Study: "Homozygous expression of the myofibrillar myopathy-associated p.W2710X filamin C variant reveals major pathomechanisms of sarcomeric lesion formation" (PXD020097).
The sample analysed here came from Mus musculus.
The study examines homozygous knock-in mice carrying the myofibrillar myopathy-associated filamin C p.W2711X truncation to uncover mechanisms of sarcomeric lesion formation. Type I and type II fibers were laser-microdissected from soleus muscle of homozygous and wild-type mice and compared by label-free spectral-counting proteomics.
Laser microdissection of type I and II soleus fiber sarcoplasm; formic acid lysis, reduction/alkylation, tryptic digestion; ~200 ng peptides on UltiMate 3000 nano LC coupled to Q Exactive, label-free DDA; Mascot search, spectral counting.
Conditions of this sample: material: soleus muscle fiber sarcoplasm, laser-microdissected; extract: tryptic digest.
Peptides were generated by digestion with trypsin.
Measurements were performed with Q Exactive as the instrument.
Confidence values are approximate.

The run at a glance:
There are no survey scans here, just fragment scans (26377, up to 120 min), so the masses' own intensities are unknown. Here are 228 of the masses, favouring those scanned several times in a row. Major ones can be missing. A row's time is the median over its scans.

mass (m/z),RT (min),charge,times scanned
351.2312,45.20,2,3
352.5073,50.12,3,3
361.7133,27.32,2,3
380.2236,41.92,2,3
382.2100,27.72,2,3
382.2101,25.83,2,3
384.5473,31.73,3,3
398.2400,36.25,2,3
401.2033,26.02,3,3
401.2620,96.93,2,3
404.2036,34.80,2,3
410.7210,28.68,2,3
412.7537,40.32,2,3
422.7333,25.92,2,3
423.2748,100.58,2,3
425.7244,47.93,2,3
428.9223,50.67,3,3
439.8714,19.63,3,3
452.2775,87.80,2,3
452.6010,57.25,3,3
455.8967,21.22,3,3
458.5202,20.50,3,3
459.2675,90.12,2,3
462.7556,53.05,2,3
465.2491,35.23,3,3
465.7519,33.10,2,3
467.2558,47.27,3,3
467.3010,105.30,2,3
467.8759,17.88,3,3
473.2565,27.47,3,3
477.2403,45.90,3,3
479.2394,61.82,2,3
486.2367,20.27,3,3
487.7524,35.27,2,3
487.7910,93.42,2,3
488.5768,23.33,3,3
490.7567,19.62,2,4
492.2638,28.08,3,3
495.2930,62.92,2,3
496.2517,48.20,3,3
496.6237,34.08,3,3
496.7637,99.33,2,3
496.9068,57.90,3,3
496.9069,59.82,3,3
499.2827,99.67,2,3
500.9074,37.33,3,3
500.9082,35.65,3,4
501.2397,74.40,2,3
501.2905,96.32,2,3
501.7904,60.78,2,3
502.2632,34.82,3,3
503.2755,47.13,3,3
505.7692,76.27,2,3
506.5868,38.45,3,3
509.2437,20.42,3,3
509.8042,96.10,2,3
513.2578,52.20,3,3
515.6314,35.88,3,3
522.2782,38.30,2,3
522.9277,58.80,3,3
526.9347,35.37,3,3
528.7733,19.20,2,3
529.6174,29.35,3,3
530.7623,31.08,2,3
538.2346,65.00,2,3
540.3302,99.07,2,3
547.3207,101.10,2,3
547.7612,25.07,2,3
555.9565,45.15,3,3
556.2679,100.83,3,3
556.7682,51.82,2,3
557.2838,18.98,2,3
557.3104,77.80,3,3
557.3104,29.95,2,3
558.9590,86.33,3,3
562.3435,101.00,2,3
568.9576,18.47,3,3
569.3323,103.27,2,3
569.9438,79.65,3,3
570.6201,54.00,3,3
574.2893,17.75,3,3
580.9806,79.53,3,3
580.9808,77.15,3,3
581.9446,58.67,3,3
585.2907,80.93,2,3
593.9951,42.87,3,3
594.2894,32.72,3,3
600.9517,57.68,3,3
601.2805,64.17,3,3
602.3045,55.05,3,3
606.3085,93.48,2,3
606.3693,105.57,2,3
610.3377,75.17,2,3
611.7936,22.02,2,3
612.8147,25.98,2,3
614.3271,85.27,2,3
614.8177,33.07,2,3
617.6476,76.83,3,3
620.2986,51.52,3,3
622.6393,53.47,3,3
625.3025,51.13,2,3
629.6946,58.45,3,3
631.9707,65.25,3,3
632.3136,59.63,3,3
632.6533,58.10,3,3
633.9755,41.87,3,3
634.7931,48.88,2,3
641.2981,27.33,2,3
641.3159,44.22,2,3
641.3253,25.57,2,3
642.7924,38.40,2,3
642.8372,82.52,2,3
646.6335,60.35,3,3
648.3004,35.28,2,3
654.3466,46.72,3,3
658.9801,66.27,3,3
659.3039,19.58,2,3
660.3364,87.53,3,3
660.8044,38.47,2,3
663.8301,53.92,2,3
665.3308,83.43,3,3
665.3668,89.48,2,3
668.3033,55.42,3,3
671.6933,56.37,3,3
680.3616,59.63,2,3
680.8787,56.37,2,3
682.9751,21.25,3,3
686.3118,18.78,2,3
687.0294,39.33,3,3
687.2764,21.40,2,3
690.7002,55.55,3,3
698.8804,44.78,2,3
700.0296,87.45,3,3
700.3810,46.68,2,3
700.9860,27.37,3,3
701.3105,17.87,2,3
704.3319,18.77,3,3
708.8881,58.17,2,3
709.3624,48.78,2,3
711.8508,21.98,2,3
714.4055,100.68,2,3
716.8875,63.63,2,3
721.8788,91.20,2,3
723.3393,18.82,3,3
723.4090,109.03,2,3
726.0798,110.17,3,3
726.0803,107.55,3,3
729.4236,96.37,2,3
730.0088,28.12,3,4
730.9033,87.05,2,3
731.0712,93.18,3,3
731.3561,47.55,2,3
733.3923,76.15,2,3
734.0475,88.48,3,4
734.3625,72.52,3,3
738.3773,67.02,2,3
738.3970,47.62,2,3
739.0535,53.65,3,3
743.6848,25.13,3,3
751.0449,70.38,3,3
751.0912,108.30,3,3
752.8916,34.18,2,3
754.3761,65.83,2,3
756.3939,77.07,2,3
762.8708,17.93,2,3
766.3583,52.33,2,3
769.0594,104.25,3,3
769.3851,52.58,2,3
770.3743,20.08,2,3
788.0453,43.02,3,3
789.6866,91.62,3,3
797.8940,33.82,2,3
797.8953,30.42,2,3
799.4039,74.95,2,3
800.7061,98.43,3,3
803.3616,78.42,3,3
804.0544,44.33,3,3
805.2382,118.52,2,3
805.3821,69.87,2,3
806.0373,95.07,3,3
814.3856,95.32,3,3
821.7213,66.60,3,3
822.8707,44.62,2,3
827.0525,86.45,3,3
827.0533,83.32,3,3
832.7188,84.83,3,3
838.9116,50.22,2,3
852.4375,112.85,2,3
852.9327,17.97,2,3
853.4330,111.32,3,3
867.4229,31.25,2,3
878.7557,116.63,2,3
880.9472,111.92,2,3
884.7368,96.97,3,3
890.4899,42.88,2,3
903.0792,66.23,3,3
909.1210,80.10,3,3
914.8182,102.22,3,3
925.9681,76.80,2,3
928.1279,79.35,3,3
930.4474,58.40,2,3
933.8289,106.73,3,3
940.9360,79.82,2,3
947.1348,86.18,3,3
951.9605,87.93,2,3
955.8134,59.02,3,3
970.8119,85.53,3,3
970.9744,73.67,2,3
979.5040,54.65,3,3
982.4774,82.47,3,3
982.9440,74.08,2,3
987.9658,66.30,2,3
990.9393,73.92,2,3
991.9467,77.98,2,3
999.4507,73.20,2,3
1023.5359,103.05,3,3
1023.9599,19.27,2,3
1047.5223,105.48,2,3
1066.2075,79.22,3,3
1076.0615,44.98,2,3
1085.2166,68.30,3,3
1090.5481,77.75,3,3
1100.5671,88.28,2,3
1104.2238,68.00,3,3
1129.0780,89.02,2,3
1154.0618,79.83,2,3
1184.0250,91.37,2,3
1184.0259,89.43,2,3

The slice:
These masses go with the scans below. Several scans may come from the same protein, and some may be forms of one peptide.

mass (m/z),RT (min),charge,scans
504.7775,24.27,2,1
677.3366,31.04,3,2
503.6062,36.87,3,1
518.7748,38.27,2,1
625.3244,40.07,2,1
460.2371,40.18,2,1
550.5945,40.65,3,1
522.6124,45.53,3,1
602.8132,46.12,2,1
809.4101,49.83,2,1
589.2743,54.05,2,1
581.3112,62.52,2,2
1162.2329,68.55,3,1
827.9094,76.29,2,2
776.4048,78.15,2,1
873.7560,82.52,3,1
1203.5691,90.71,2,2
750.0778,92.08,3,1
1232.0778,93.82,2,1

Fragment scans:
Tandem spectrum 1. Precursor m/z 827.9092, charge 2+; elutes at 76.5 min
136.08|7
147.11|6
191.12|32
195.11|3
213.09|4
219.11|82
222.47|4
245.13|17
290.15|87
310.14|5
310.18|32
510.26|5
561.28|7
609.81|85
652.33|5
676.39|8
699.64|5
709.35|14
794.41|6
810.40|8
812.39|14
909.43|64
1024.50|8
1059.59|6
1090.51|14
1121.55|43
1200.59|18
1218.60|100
What each peak is:
147.11 → y1
310.18 → y2
652.33 → y5
709.35 → y6
810.40 → y7
1024.50 → y9
1121.55 → y10
561.28 → y10(2+)
1218.60 → y11
609.81 → y11(2+)
219.11 → b2
290.15 → b3
1200.59 → y11-18
191.12 → a2
195.11 → PP internal
213.09 → PD internal
245.13 → FP internal
310.14 → PPD internal
510.26 → PPDVT internal
136.08 → Imm-Y
Shortlist:
1) FAAFPPDVTGNLDYK | confident, 99%
Protein: Myosin regulatory light chain 2, ventricular/cardiac muscle isoform (Myl2, P51667)

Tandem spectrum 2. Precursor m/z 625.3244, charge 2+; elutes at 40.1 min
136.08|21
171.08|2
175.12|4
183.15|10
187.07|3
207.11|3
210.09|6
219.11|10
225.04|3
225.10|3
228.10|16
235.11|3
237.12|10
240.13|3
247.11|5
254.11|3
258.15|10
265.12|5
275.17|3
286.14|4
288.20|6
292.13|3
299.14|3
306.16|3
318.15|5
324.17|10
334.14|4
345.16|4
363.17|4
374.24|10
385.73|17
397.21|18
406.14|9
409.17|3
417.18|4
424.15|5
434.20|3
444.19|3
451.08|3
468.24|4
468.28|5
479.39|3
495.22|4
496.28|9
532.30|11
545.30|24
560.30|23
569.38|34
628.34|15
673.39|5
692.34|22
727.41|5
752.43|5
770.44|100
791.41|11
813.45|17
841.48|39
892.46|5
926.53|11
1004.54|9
What each peak is:
275.17 → y2
374.24 → y3
560.30 → y5
673.39 → y6
770.44 → y7
385.73 → y7(2+)
841.48 → y8
1004.54 → y9
409.17 → b4
258.15 → y2-17
752.43 → y7-18
228.10 → b3-18
187.07 → GE internal
207.11 → YA-28 internal
235.11 → YA internal
237.12 → TY-28 internal
247.11 → TY-18 internal
265.12 → TY internal
286.14 → GEV internal
397.21 → PIGE internal
496.28 → PIGEV internal
136.08 → Imm-Y
Shortlist:
1) GSTYAPIGEVQK | confident, 99%
Protein: Sarcoplasmic/endoplasmic reticulum calcium ATPase 2 (Atp2a2, O55143)

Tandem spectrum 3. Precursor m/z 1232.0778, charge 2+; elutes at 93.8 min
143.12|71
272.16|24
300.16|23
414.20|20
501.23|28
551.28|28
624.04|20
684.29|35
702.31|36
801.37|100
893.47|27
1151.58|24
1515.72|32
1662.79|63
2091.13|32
What each peak is:
551.28 → y4
893.47 → y7
1515.72 → y12
1662.79 → y13
300.16 → b2
414.20 → b4
501.23 → b5
702.31 → b7
801.37 → b8
684.29 → b7-18
143.12 → a1
272.16 → a2
Shortlist:
1) (+57.02)-IEGGSSNVFSMFEQTQIQEFK | possible, 40%
Protein: Myosin regulatory light chain 2, ventricular/cardiac muscle isoform (Myl2, P51667), if the peptide is right

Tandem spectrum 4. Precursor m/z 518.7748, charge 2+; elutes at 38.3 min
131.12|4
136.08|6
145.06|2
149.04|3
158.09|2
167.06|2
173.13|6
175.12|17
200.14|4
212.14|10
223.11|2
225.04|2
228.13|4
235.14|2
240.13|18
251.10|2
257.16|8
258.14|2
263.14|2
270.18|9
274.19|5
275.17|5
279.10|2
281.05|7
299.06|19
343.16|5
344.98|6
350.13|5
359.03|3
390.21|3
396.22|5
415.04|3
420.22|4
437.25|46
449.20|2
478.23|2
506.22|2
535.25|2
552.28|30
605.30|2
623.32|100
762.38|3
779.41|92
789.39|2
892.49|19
What each peak is:
175.12 → y1
274.19 → y2
437.25 → y3
552.28 → y4
623.32 → y5
779.41 → y6
390.21 → y6(2+)
892.49 → y7
145.06 → b2
258.14 → b3
158.09 → y1-17
257.16 → y2-17
420.22 → y3-17
535.25 → y4-17
605.30 → y5-18
762.38 → y6-17
240.13 → b3-18
396.22 → b4-18
200.14 → K(+27.99)A-28 internal
228.13 → K(+27.99)A internal
235.14 → YV-28 internal
251.10 → DY-28 internal
263.14 → YV internal
270.18 → LK(+27.99) internal
279.10 → DY internal
343.16 → K(+27.99)AD internal
350.13 → ADY internal
449.20 → ADYV internal
506.22 → K(+27.99)ADY internal
136.08 → Imm-Y
Shortlist:
1) GSLK(+27.99)ADYVR | probable, 90%
Protein: Myosin regulatory light chain 2, ventricular/cardiac muscle isoform (Myl2, P51667)

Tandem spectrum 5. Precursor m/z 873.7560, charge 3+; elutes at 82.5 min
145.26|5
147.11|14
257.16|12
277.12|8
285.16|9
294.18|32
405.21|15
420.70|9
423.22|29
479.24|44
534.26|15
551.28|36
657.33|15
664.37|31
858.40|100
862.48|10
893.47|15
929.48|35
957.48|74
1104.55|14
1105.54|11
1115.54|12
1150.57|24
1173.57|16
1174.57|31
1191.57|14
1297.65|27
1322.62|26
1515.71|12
What each peak is:
147.11 → y1
294.18 → y2
423.22 → y3
551.28 → y4
664.37 → y5
893.47 → y7
1150.57 → y9
1297.65 → y10
1515.71 → y12
657.33 → b6
858.40 → b8
957.48 → b9
479.24 → b9(2+)
1104.55 → b10
1191.57 → b11
1322.62 → b12
405.21 → y3-18
534.26 → y4-17
420.70 → b8-18(2+)
1173.57 → b11-18
929.48 → a9
277.12 → FE internal
Shortlist:
1) (+57.02)-RIEGGSSNVFSMFEQTQIQEFK | possible, 60%
Protein: Myosin regulatory light chain 2, ventricular/cardiac muscle isoform (Myl2, P51667), if the peptide is right

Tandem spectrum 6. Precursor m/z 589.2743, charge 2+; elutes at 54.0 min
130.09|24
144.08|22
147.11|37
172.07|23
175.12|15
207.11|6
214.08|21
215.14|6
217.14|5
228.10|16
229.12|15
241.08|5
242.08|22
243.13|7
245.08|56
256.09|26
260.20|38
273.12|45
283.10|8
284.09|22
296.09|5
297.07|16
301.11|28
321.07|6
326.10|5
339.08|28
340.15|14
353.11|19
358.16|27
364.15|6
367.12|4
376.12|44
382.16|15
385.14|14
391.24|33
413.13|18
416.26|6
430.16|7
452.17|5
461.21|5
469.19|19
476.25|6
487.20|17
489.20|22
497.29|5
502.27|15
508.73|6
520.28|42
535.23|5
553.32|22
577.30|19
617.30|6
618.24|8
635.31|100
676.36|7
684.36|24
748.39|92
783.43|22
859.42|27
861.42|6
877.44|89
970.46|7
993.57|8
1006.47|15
What each peak is:
147.11 → y1
260.20 → y2
391.24 → y3
520.28 → y4
635.31 → y5
748.39 → y6
877.44 → y7
1006.47 → y8
172.07 → b1
301.11 → b2
430.16 → b3
130.09 → y1-17
502.27 → y4-18
617.30 → y5-18
859.42 → y7-18
283.10 → b2-18
284.09 → b2-17
413.13 → b3-17
144.08 → a1
273.12 → a2
215.14 → EI-28 internal
229.12 → ID internal
243.13 → EI internal
245.08 → DE internal
340.15 → EID-18 internal
358.16 → EID internal
376.12 → DEM internal
487.20 → EEID internal
489.20 → IDEM internal
Shortlist:
1) (+57.02)-NEEIDEMIK | probable, 85%
Protein: Myosin regulatory light chain 2, ventricular/cardiac muscle isoform (Myl2, P51667)

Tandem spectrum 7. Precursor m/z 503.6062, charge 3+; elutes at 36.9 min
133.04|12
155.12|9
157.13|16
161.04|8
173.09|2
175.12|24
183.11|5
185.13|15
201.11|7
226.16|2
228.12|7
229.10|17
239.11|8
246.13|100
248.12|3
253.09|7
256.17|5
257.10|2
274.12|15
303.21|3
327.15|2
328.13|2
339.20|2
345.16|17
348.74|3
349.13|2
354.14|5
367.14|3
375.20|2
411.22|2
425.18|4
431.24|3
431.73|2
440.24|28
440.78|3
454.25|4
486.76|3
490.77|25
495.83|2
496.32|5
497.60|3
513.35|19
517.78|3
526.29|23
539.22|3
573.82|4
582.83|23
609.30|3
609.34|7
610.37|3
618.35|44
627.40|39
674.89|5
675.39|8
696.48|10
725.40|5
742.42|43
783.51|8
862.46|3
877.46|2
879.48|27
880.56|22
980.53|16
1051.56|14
What each peak is:
175.12 → y1
303.21 → y2
513.35 → y4
627.40 → y5
742.42 → y6
879.48 → y7
440.24 → y7(2+)
980.53 → y8
490.77 → y8(2+)
1051.56 → y9
526.29 → y9(2+)
582.83 → y10(2+)
618.35 → y11(2+)
674.89 → y12(2+)
274.12 → b2
345.16 → b3
496.32 → y4-17
610.37 → y5-17
725.40 → y6-17
862.46 → y7-17
431.24 → y7-18(2+)
431.73 → y7-17(2+)
517.78 → y9-17(2+)
573.82 → y10-18(2+)
609.34 → y11-18(2+)
327.15 → b3-18
133.04 → a1
246.13 → a2
497.60 → prec-18(3+)
157.13 → LA-28 internal
173.09 → AT internal
185.13 → LA internal
239.11 → TH internal
253.09 → HD internal
256.17 → ALA internal
354.14 → THD internal
367.14 → HDN internal
425.18 → ATHD internal
675.39 → y12(2+) iso1
Shortlist:
1) C(+57.02)LALATHDNPLKR | confident, 99%
Protein: Sarcoplasmic/endoplasmic reticulum calcium ATPase 2 (Atp2a2, O55143)

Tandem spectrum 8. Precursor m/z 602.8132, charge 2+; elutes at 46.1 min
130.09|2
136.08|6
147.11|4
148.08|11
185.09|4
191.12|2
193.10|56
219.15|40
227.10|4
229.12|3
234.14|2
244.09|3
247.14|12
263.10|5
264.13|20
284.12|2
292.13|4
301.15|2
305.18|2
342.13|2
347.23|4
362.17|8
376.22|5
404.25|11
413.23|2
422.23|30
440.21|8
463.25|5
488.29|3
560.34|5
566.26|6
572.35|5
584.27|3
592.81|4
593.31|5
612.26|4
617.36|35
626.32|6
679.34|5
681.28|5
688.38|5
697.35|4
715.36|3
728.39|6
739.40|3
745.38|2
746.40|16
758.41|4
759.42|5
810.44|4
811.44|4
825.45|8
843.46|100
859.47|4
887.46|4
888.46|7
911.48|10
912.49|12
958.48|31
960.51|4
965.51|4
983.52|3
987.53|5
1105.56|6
What each peak is:
147.11 → y1
347.23 → y3
404.25 → y4
560.34 → y5
617.36 → y6
746.40 → y7
843.46 → y8
422.23 → y8(2+)
958.48 → y9
1105.56 → y10
247.14 → b2
362.17 → b3
130.09 → y1-17
728.39 → y7-18
825.45 → y8-18
413.23 → y8-18(2+)
219.15 → a2
227.10 → PE internal
263.10 → FD internal
284.12 → PEG internal
301.15 → K(+27.99)GS internal
342.13 → DPE internal
440.21 → PEGK(+27.99) internal
584.27 → PEGK(+27.99)GS internal
Shortlist:
1) VFDPEGK(+27.99)GSLK | probable, 90%
Protein: Myosin regulatory light chain 2, ventricular/cardiac muscle isoform (Myl2, P51667)

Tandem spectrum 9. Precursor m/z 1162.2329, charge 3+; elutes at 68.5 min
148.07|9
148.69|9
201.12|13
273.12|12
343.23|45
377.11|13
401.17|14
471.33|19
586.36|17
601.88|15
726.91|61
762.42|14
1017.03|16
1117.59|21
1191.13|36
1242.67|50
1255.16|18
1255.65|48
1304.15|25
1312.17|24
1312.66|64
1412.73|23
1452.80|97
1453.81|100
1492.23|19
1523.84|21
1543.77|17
What each peak is:
343.23 → y3
471.33 → y4
586.36 → y5
1242.67 → y11
1452.80 → y13
726.91 → y13(2+)
1523.84 → y14
762.42 → y14(2+)
1017.03 → y19(2+)
1255.16 → y23(2+)
1312.17 → y24(2+)
1492.23 → y27(2+)
401.17 → b4
201.12 → a2
377.11 → DTC(+57.02) internal
1312.66 → y24(2+) iso1
1453.81 → y13 iso1
Shortlist:
1) VEGDTC(+57.02)SLNEFSITGSTYAPIGEVQKDDKPVK | probable, 90%
Protein: Sarcoplasmic/endoplasmic reticulum calcium ATPase 2 (Atp2a2, O55143)

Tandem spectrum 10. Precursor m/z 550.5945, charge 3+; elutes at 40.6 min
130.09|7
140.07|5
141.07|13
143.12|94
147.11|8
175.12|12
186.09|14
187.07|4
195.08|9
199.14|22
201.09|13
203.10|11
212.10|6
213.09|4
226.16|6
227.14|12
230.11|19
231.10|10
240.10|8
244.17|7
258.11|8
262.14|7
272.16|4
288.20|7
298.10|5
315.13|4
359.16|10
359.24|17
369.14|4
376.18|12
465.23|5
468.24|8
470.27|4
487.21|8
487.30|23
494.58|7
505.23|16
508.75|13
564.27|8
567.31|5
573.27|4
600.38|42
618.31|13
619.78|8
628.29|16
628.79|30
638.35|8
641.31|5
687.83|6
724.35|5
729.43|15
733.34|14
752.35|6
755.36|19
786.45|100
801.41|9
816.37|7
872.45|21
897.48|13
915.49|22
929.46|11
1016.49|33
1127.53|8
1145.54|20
What each peak is: no ion series assigned
Shortlist: no reliable match

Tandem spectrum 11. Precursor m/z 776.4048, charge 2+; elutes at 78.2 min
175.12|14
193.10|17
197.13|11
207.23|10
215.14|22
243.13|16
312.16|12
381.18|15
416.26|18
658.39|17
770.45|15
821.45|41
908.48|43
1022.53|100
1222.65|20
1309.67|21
What each peak is:
175.12 → y1
416.26 → y3
658.39 → y5
821.45 → y6
908.48 → y7
1022.53 → y8
1222.65 → y10
1309.67 → y11
243.13 → b2
312.16 → b3-18
215.14 → a2
Shortlist:
1) ELSSLNSYLEQLR | confident, 99%
Protein: Tripartite motif-containing protein 72 (Trim72, Q1XH17)

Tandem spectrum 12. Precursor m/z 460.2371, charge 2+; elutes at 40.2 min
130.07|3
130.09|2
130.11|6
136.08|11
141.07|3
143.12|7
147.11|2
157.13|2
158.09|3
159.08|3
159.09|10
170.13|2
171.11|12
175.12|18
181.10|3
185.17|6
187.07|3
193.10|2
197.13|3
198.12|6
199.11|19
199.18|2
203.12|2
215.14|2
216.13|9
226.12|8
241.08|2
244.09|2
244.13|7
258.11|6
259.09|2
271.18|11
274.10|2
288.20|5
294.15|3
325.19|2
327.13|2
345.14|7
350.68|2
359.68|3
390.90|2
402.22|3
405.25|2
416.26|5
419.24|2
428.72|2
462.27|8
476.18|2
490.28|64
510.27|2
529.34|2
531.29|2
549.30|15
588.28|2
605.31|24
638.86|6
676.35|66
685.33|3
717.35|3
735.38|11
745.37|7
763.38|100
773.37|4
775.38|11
What each peak is:
175.12 → y1
288.20 → y2
419.24 → y3
490.28 → y4
605.31 → y5
676.35 → y6
763.38 → y7
244.13 → b2
158.09 → y1-17
271.18 → y2-17
402.22 → y3-17
588.28 → y5-17
226.12 → b2-18
216.13 → a2
141.07 → SA-18 internal
159.08 → SA internal
187.07 → AD internal
258.11 → ADA internal
274.10 → SAD internal
345.14 → SADA internal
Shortlist:
1) (+57.02)-VSADAMLR | probable, 90%
Protein: Troponin I, slow skeletal muscle (Tnni1, Q9WUZ5)

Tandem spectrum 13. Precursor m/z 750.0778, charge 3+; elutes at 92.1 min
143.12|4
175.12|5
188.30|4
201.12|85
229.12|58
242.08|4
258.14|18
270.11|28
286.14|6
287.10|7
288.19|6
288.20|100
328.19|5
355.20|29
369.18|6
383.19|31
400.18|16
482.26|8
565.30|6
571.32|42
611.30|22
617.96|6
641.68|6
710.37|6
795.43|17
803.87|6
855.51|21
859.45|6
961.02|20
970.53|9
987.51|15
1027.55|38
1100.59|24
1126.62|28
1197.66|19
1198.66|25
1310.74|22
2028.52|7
What each peak is:
175.12 → y1
288.20 → y2
571.32 → y5
855.51 → y7
970.53 → y8
1027.55 → y9
1126.62 → y10
1197.66 → y11
1310.74 → y12
961.02 → y18(2+)
229.12 → b2
328.19 → b3
482.26 → b5
710.37 → b7
201.12 → a2
270.11 → PGD internal
286.14 → GDI internal
369.18 → VPGD internal
383.19 → PGDI internal
611.30 → PGDIVE internal
1198.66 → y11 iso1
Shortlist:
1) DIVPGDIVEIAVGDK(+57.02)VPADIR | likely, 70%
Protein: Sarcoplasmic/endoplasmic reticulum calcium ATPase 2 (Atp2a2, O55143), if the peptide is right

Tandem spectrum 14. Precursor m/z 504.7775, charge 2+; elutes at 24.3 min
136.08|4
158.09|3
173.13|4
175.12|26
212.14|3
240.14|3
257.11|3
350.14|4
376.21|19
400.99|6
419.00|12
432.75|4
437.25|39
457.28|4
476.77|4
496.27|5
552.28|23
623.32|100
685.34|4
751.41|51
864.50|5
Compared with scan 4, the neutral mass is about 27.99 Da lighter. Recurring here: that scan's y1, y3, y4 and y5. Moved by the same mass, divided by the ion's charge: that scan's y6 to 751.41, y6(2+) to 376.21, y7 to 864.50.
What each peak is:
175.12 → y1
437.25 → y3
552.28 → y4
623.32 → y5
751.41 → y6
376.21 → y6(2+)
864.50 → y7
432.75 → y7(2+)
457.28 → b5
158.09 → y1-17
240.14 → b3-18
350.14 → ADY internal
136.08 → Imm-Y
Shortlist:
1) GSLKADYVR | confident, 99%
Protein: Myosin regulatory light chain 2, ventricular/cardiac muscle isoform (Myl2, P51667)

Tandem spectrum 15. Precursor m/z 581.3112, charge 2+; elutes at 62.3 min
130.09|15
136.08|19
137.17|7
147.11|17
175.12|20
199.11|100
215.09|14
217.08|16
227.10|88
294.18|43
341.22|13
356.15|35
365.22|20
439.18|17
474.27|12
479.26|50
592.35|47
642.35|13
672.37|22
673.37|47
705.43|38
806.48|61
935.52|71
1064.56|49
What each peak is:
147.11 → y1
294.18 → y2
365.22 → y3
479.26 → y4
592.35 → y5
705.43 → y6
806.48 → y7
935.52 → y8
1064.56 → y9
227.10 → b2
356.15 → b3
130.09 → y1-17
439.18 → b4-18
199.11 → a2
341.22 → ILN internal
Shortlist:
1) PEETILNAFK | confident, 99%
Protein: Myosin regulatory light chain 2, ventricular/cardiac muscle isoform (Myl2, P51667)

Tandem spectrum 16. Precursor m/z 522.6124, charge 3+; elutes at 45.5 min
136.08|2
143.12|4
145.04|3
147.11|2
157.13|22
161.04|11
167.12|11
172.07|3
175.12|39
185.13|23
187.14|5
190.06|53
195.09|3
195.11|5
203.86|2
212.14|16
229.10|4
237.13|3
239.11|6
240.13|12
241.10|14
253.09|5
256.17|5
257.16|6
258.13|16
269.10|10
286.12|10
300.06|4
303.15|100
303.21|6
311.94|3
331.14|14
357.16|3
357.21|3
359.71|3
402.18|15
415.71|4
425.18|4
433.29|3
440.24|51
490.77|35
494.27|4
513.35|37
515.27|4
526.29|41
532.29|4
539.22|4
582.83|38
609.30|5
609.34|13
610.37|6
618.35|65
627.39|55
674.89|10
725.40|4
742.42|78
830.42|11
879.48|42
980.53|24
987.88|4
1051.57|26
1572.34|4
Compared with scan 7, the neutral mass is about 57.02 Da heavier. Recurring here: that scan's y7(2+), y8, y8(2+), y9, y9(2+), y10(2+), y11(2+) and y12(2+). Moved by the same mass: scan 7's b2 to 331.14, b3 to 402.18.
What each peak is:
175.12 → y1
303.21 → y2
513.35 → y4
627.39 → y5
742.42 → y6
879.48 → y7
440.24 → y7(2+)
980.53 → y8
490.77 → y8(2+)
1051.57 → y9
526.29 → y9(2+)
582.83 → y10(2+)
618.35 → y11(2+)
674.89 → y12(2+)
331.14 → b2
402.18 → b3
515.27 → b4
610.37 → y5-17
725.40 → y6-17
609.34 → y11-18(2+)
190.06 → a1
303.15 → a2
157.13 → LA-28 internal
185.13 → LA internal
239.11 → TH internal
253.09 → HD internal
256.17 → ALA internal
357.21 → ALAT internal
425.18 → ATHD internal
Shortlist:
1) (+57.02)-C(+57.02)LALATHDNPLKR | likely, 75%
Protein: Sarcoplasmic/endoplasmic reticulum calcium ATPase 2 (Atp2a2, O55143), if the peptide is right

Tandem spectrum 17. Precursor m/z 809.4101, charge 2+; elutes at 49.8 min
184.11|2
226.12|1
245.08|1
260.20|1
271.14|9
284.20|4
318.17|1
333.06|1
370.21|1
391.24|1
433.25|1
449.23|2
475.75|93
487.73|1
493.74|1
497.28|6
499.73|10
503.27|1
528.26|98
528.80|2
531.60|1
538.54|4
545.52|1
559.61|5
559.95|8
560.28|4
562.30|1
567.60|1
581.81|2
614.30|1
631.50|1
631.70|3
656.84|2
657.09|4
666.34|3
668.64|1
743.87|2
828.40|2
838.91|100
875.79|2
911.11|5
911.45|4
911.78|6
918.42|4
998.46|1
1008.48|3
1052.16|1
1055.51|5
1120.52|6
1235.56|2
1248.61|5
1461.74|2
What each peak is:
260.20 → y2
391.24 → y3
1120.52 → y9
1248.61 → y10
271.14 → b2
370.21 → b3
614.30 → b10(2+)
Shortlist:
1) (+57.02)-VNVKNEEIDEMIK | possible, 40%
Protein: Myosin regulatory light chain 2, ventricular/cardiac muscle isoform (Myl2, P51667), if the peptide is right

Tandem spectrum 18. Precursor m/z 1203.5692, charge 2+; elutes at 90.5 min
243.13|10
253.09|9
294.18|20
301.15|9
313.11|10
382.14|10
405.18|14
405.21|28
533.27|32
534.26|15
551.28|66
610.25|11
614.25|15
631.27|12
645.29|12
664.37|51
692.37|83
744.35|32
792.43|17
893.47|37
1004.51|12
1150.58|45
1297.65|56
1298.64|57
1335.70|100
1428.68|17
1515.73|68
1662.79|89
What each peak is:
294.18 → y2
551.28 → y4
664.37 → y5
792.43 → y6
893.47 → y7
1150.58 → y9
1297.65 → y10
1428.68 → y11
1515.73 → y12
1662.79 → y13
243.13 → b2
645.29 → b7
744.35 → b8
405.21 → y3-18
533.27 → y4-18
534.26 → y4-17
1004.51 → y8-17
301.15 → SNV internal
405.18 → FEQ internal
1298.64 → y10 iso1
Shortlist:
1) IEGGSSNVFSMFEQTQIQEFK | confident, 99%
Protein: Myosin regulatory light chain 2, ventricular/cardiac muscle isoform (Myl2, P51667)

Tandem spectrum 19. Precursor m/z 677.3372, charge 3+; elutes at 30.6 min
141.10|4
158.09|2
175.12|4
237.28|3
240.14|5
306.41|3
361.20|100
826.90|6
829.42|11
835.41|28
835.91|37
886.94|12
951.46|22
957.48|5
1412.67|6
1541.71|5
What each peak is:
175.12 → y1
361.20 → y2
957.48 → y8
829.42 → y13(2+)
886.94 → y14(2+)
951.46 → y15(2+)
835.41 → b14(2+)
158.09 → y1-17
240.14 → b2-18
826.90 → b14-17(2+)
835.91 → b14(2+) iso1
Shortlist:
1) KEDTEK(+57.02)ERPVEVGDWR | unlikely, 10%
2) KEDTE(+57.02)KERPVEVGDWR | unlikely, 10%
3) KEDTEKE(+57.02)RPVEVGDWR | unlikely, 10%
Same sequence; the site is what is uncertain.
Protein: Troponin I, slow skeletal muscle (Tnni1, Q9WUZ5), if the peptide is right

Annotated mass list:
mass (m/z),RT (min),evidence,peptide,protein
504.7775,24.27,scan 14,GSLKADYVR,Myl2
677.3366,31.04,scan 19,KEDTEK(+57.02)ERPVEVGDWR (only a guess),"Tnni1, if the peptide is right"
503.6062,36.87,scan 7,C(+57.02)LALATHDNPLKR,Atp2a2
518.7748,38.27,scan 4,GSLK(+27.99)ADYVR,Myl2
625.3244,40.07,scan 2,GSTYAPIGEVQK,Atp2a2
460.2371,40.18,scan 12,(+57.02)-VSADAMLR,Tnni1
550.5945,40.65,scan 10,no label,-
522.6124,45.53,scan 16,(+57.02)-C(+57.02)LALATHDNPLKR (uncertain),"Atp2a2, if the peptide is right"
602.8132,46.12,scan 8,VFDPEGK(+27.99)GSLK,Myl2
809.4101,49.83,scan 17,(+57.02)-VNVKNEEIDEMIK (only a guess),"Myl2, if the peptide is right"
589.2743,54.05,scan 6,(+57.02)-NEEIDEMIK,Myl2
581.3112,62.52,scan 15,PEETILNAFK,Myl2
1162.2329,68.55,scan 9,VEGDTC(+57.02)SLNEFSITGSTYAPIGEVQKDDKPVK,Atp2a2
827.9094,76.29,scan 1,FAAFPPDVTGNLDYK,Myl2
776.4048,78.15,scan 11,ELSSLNSYLEQLR,Trim72
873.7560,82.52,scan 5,(+57.02)-RIEGGSSNVFSMFEQTQIQEFK (uncertain),"Myl2, if the peptide is right"
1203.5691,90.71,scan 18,IEGGSSNVFSMFEQTQIQEFK,Myl2
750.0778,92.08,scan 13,DIVPGDIVEIAVGDK(+57.02)VPADIR (uncertain),"Atp2a2, if the peptide is right"
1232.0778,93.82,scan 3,(+57.02)-IEGGSSNVFSMFEQTQIQEFK (only a guess),"Myl2, if the peptide is right"

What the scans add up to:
- Scans 1, 4, 6, 8, 14, 15 and 18: 6 peptides of Myosin regulatory light chain 2, ventricular/cardiac muscle isoform (Myl2, P51667). These scans cover residues 10-30, 63-71, 95-120 and 139-153 of its 166 residues. Scans 3, 5 and 17 may belong here too.
- Scans 2, 7 and 9: 3 peptides of Sarcoplasmic/endoplasmic reticulum calcium ATPase 2 (Atp2a2, O55143). These scans cover residues 372-403 and 560-572 of its 1044 residues. Scans 13 and 16 may belong here too.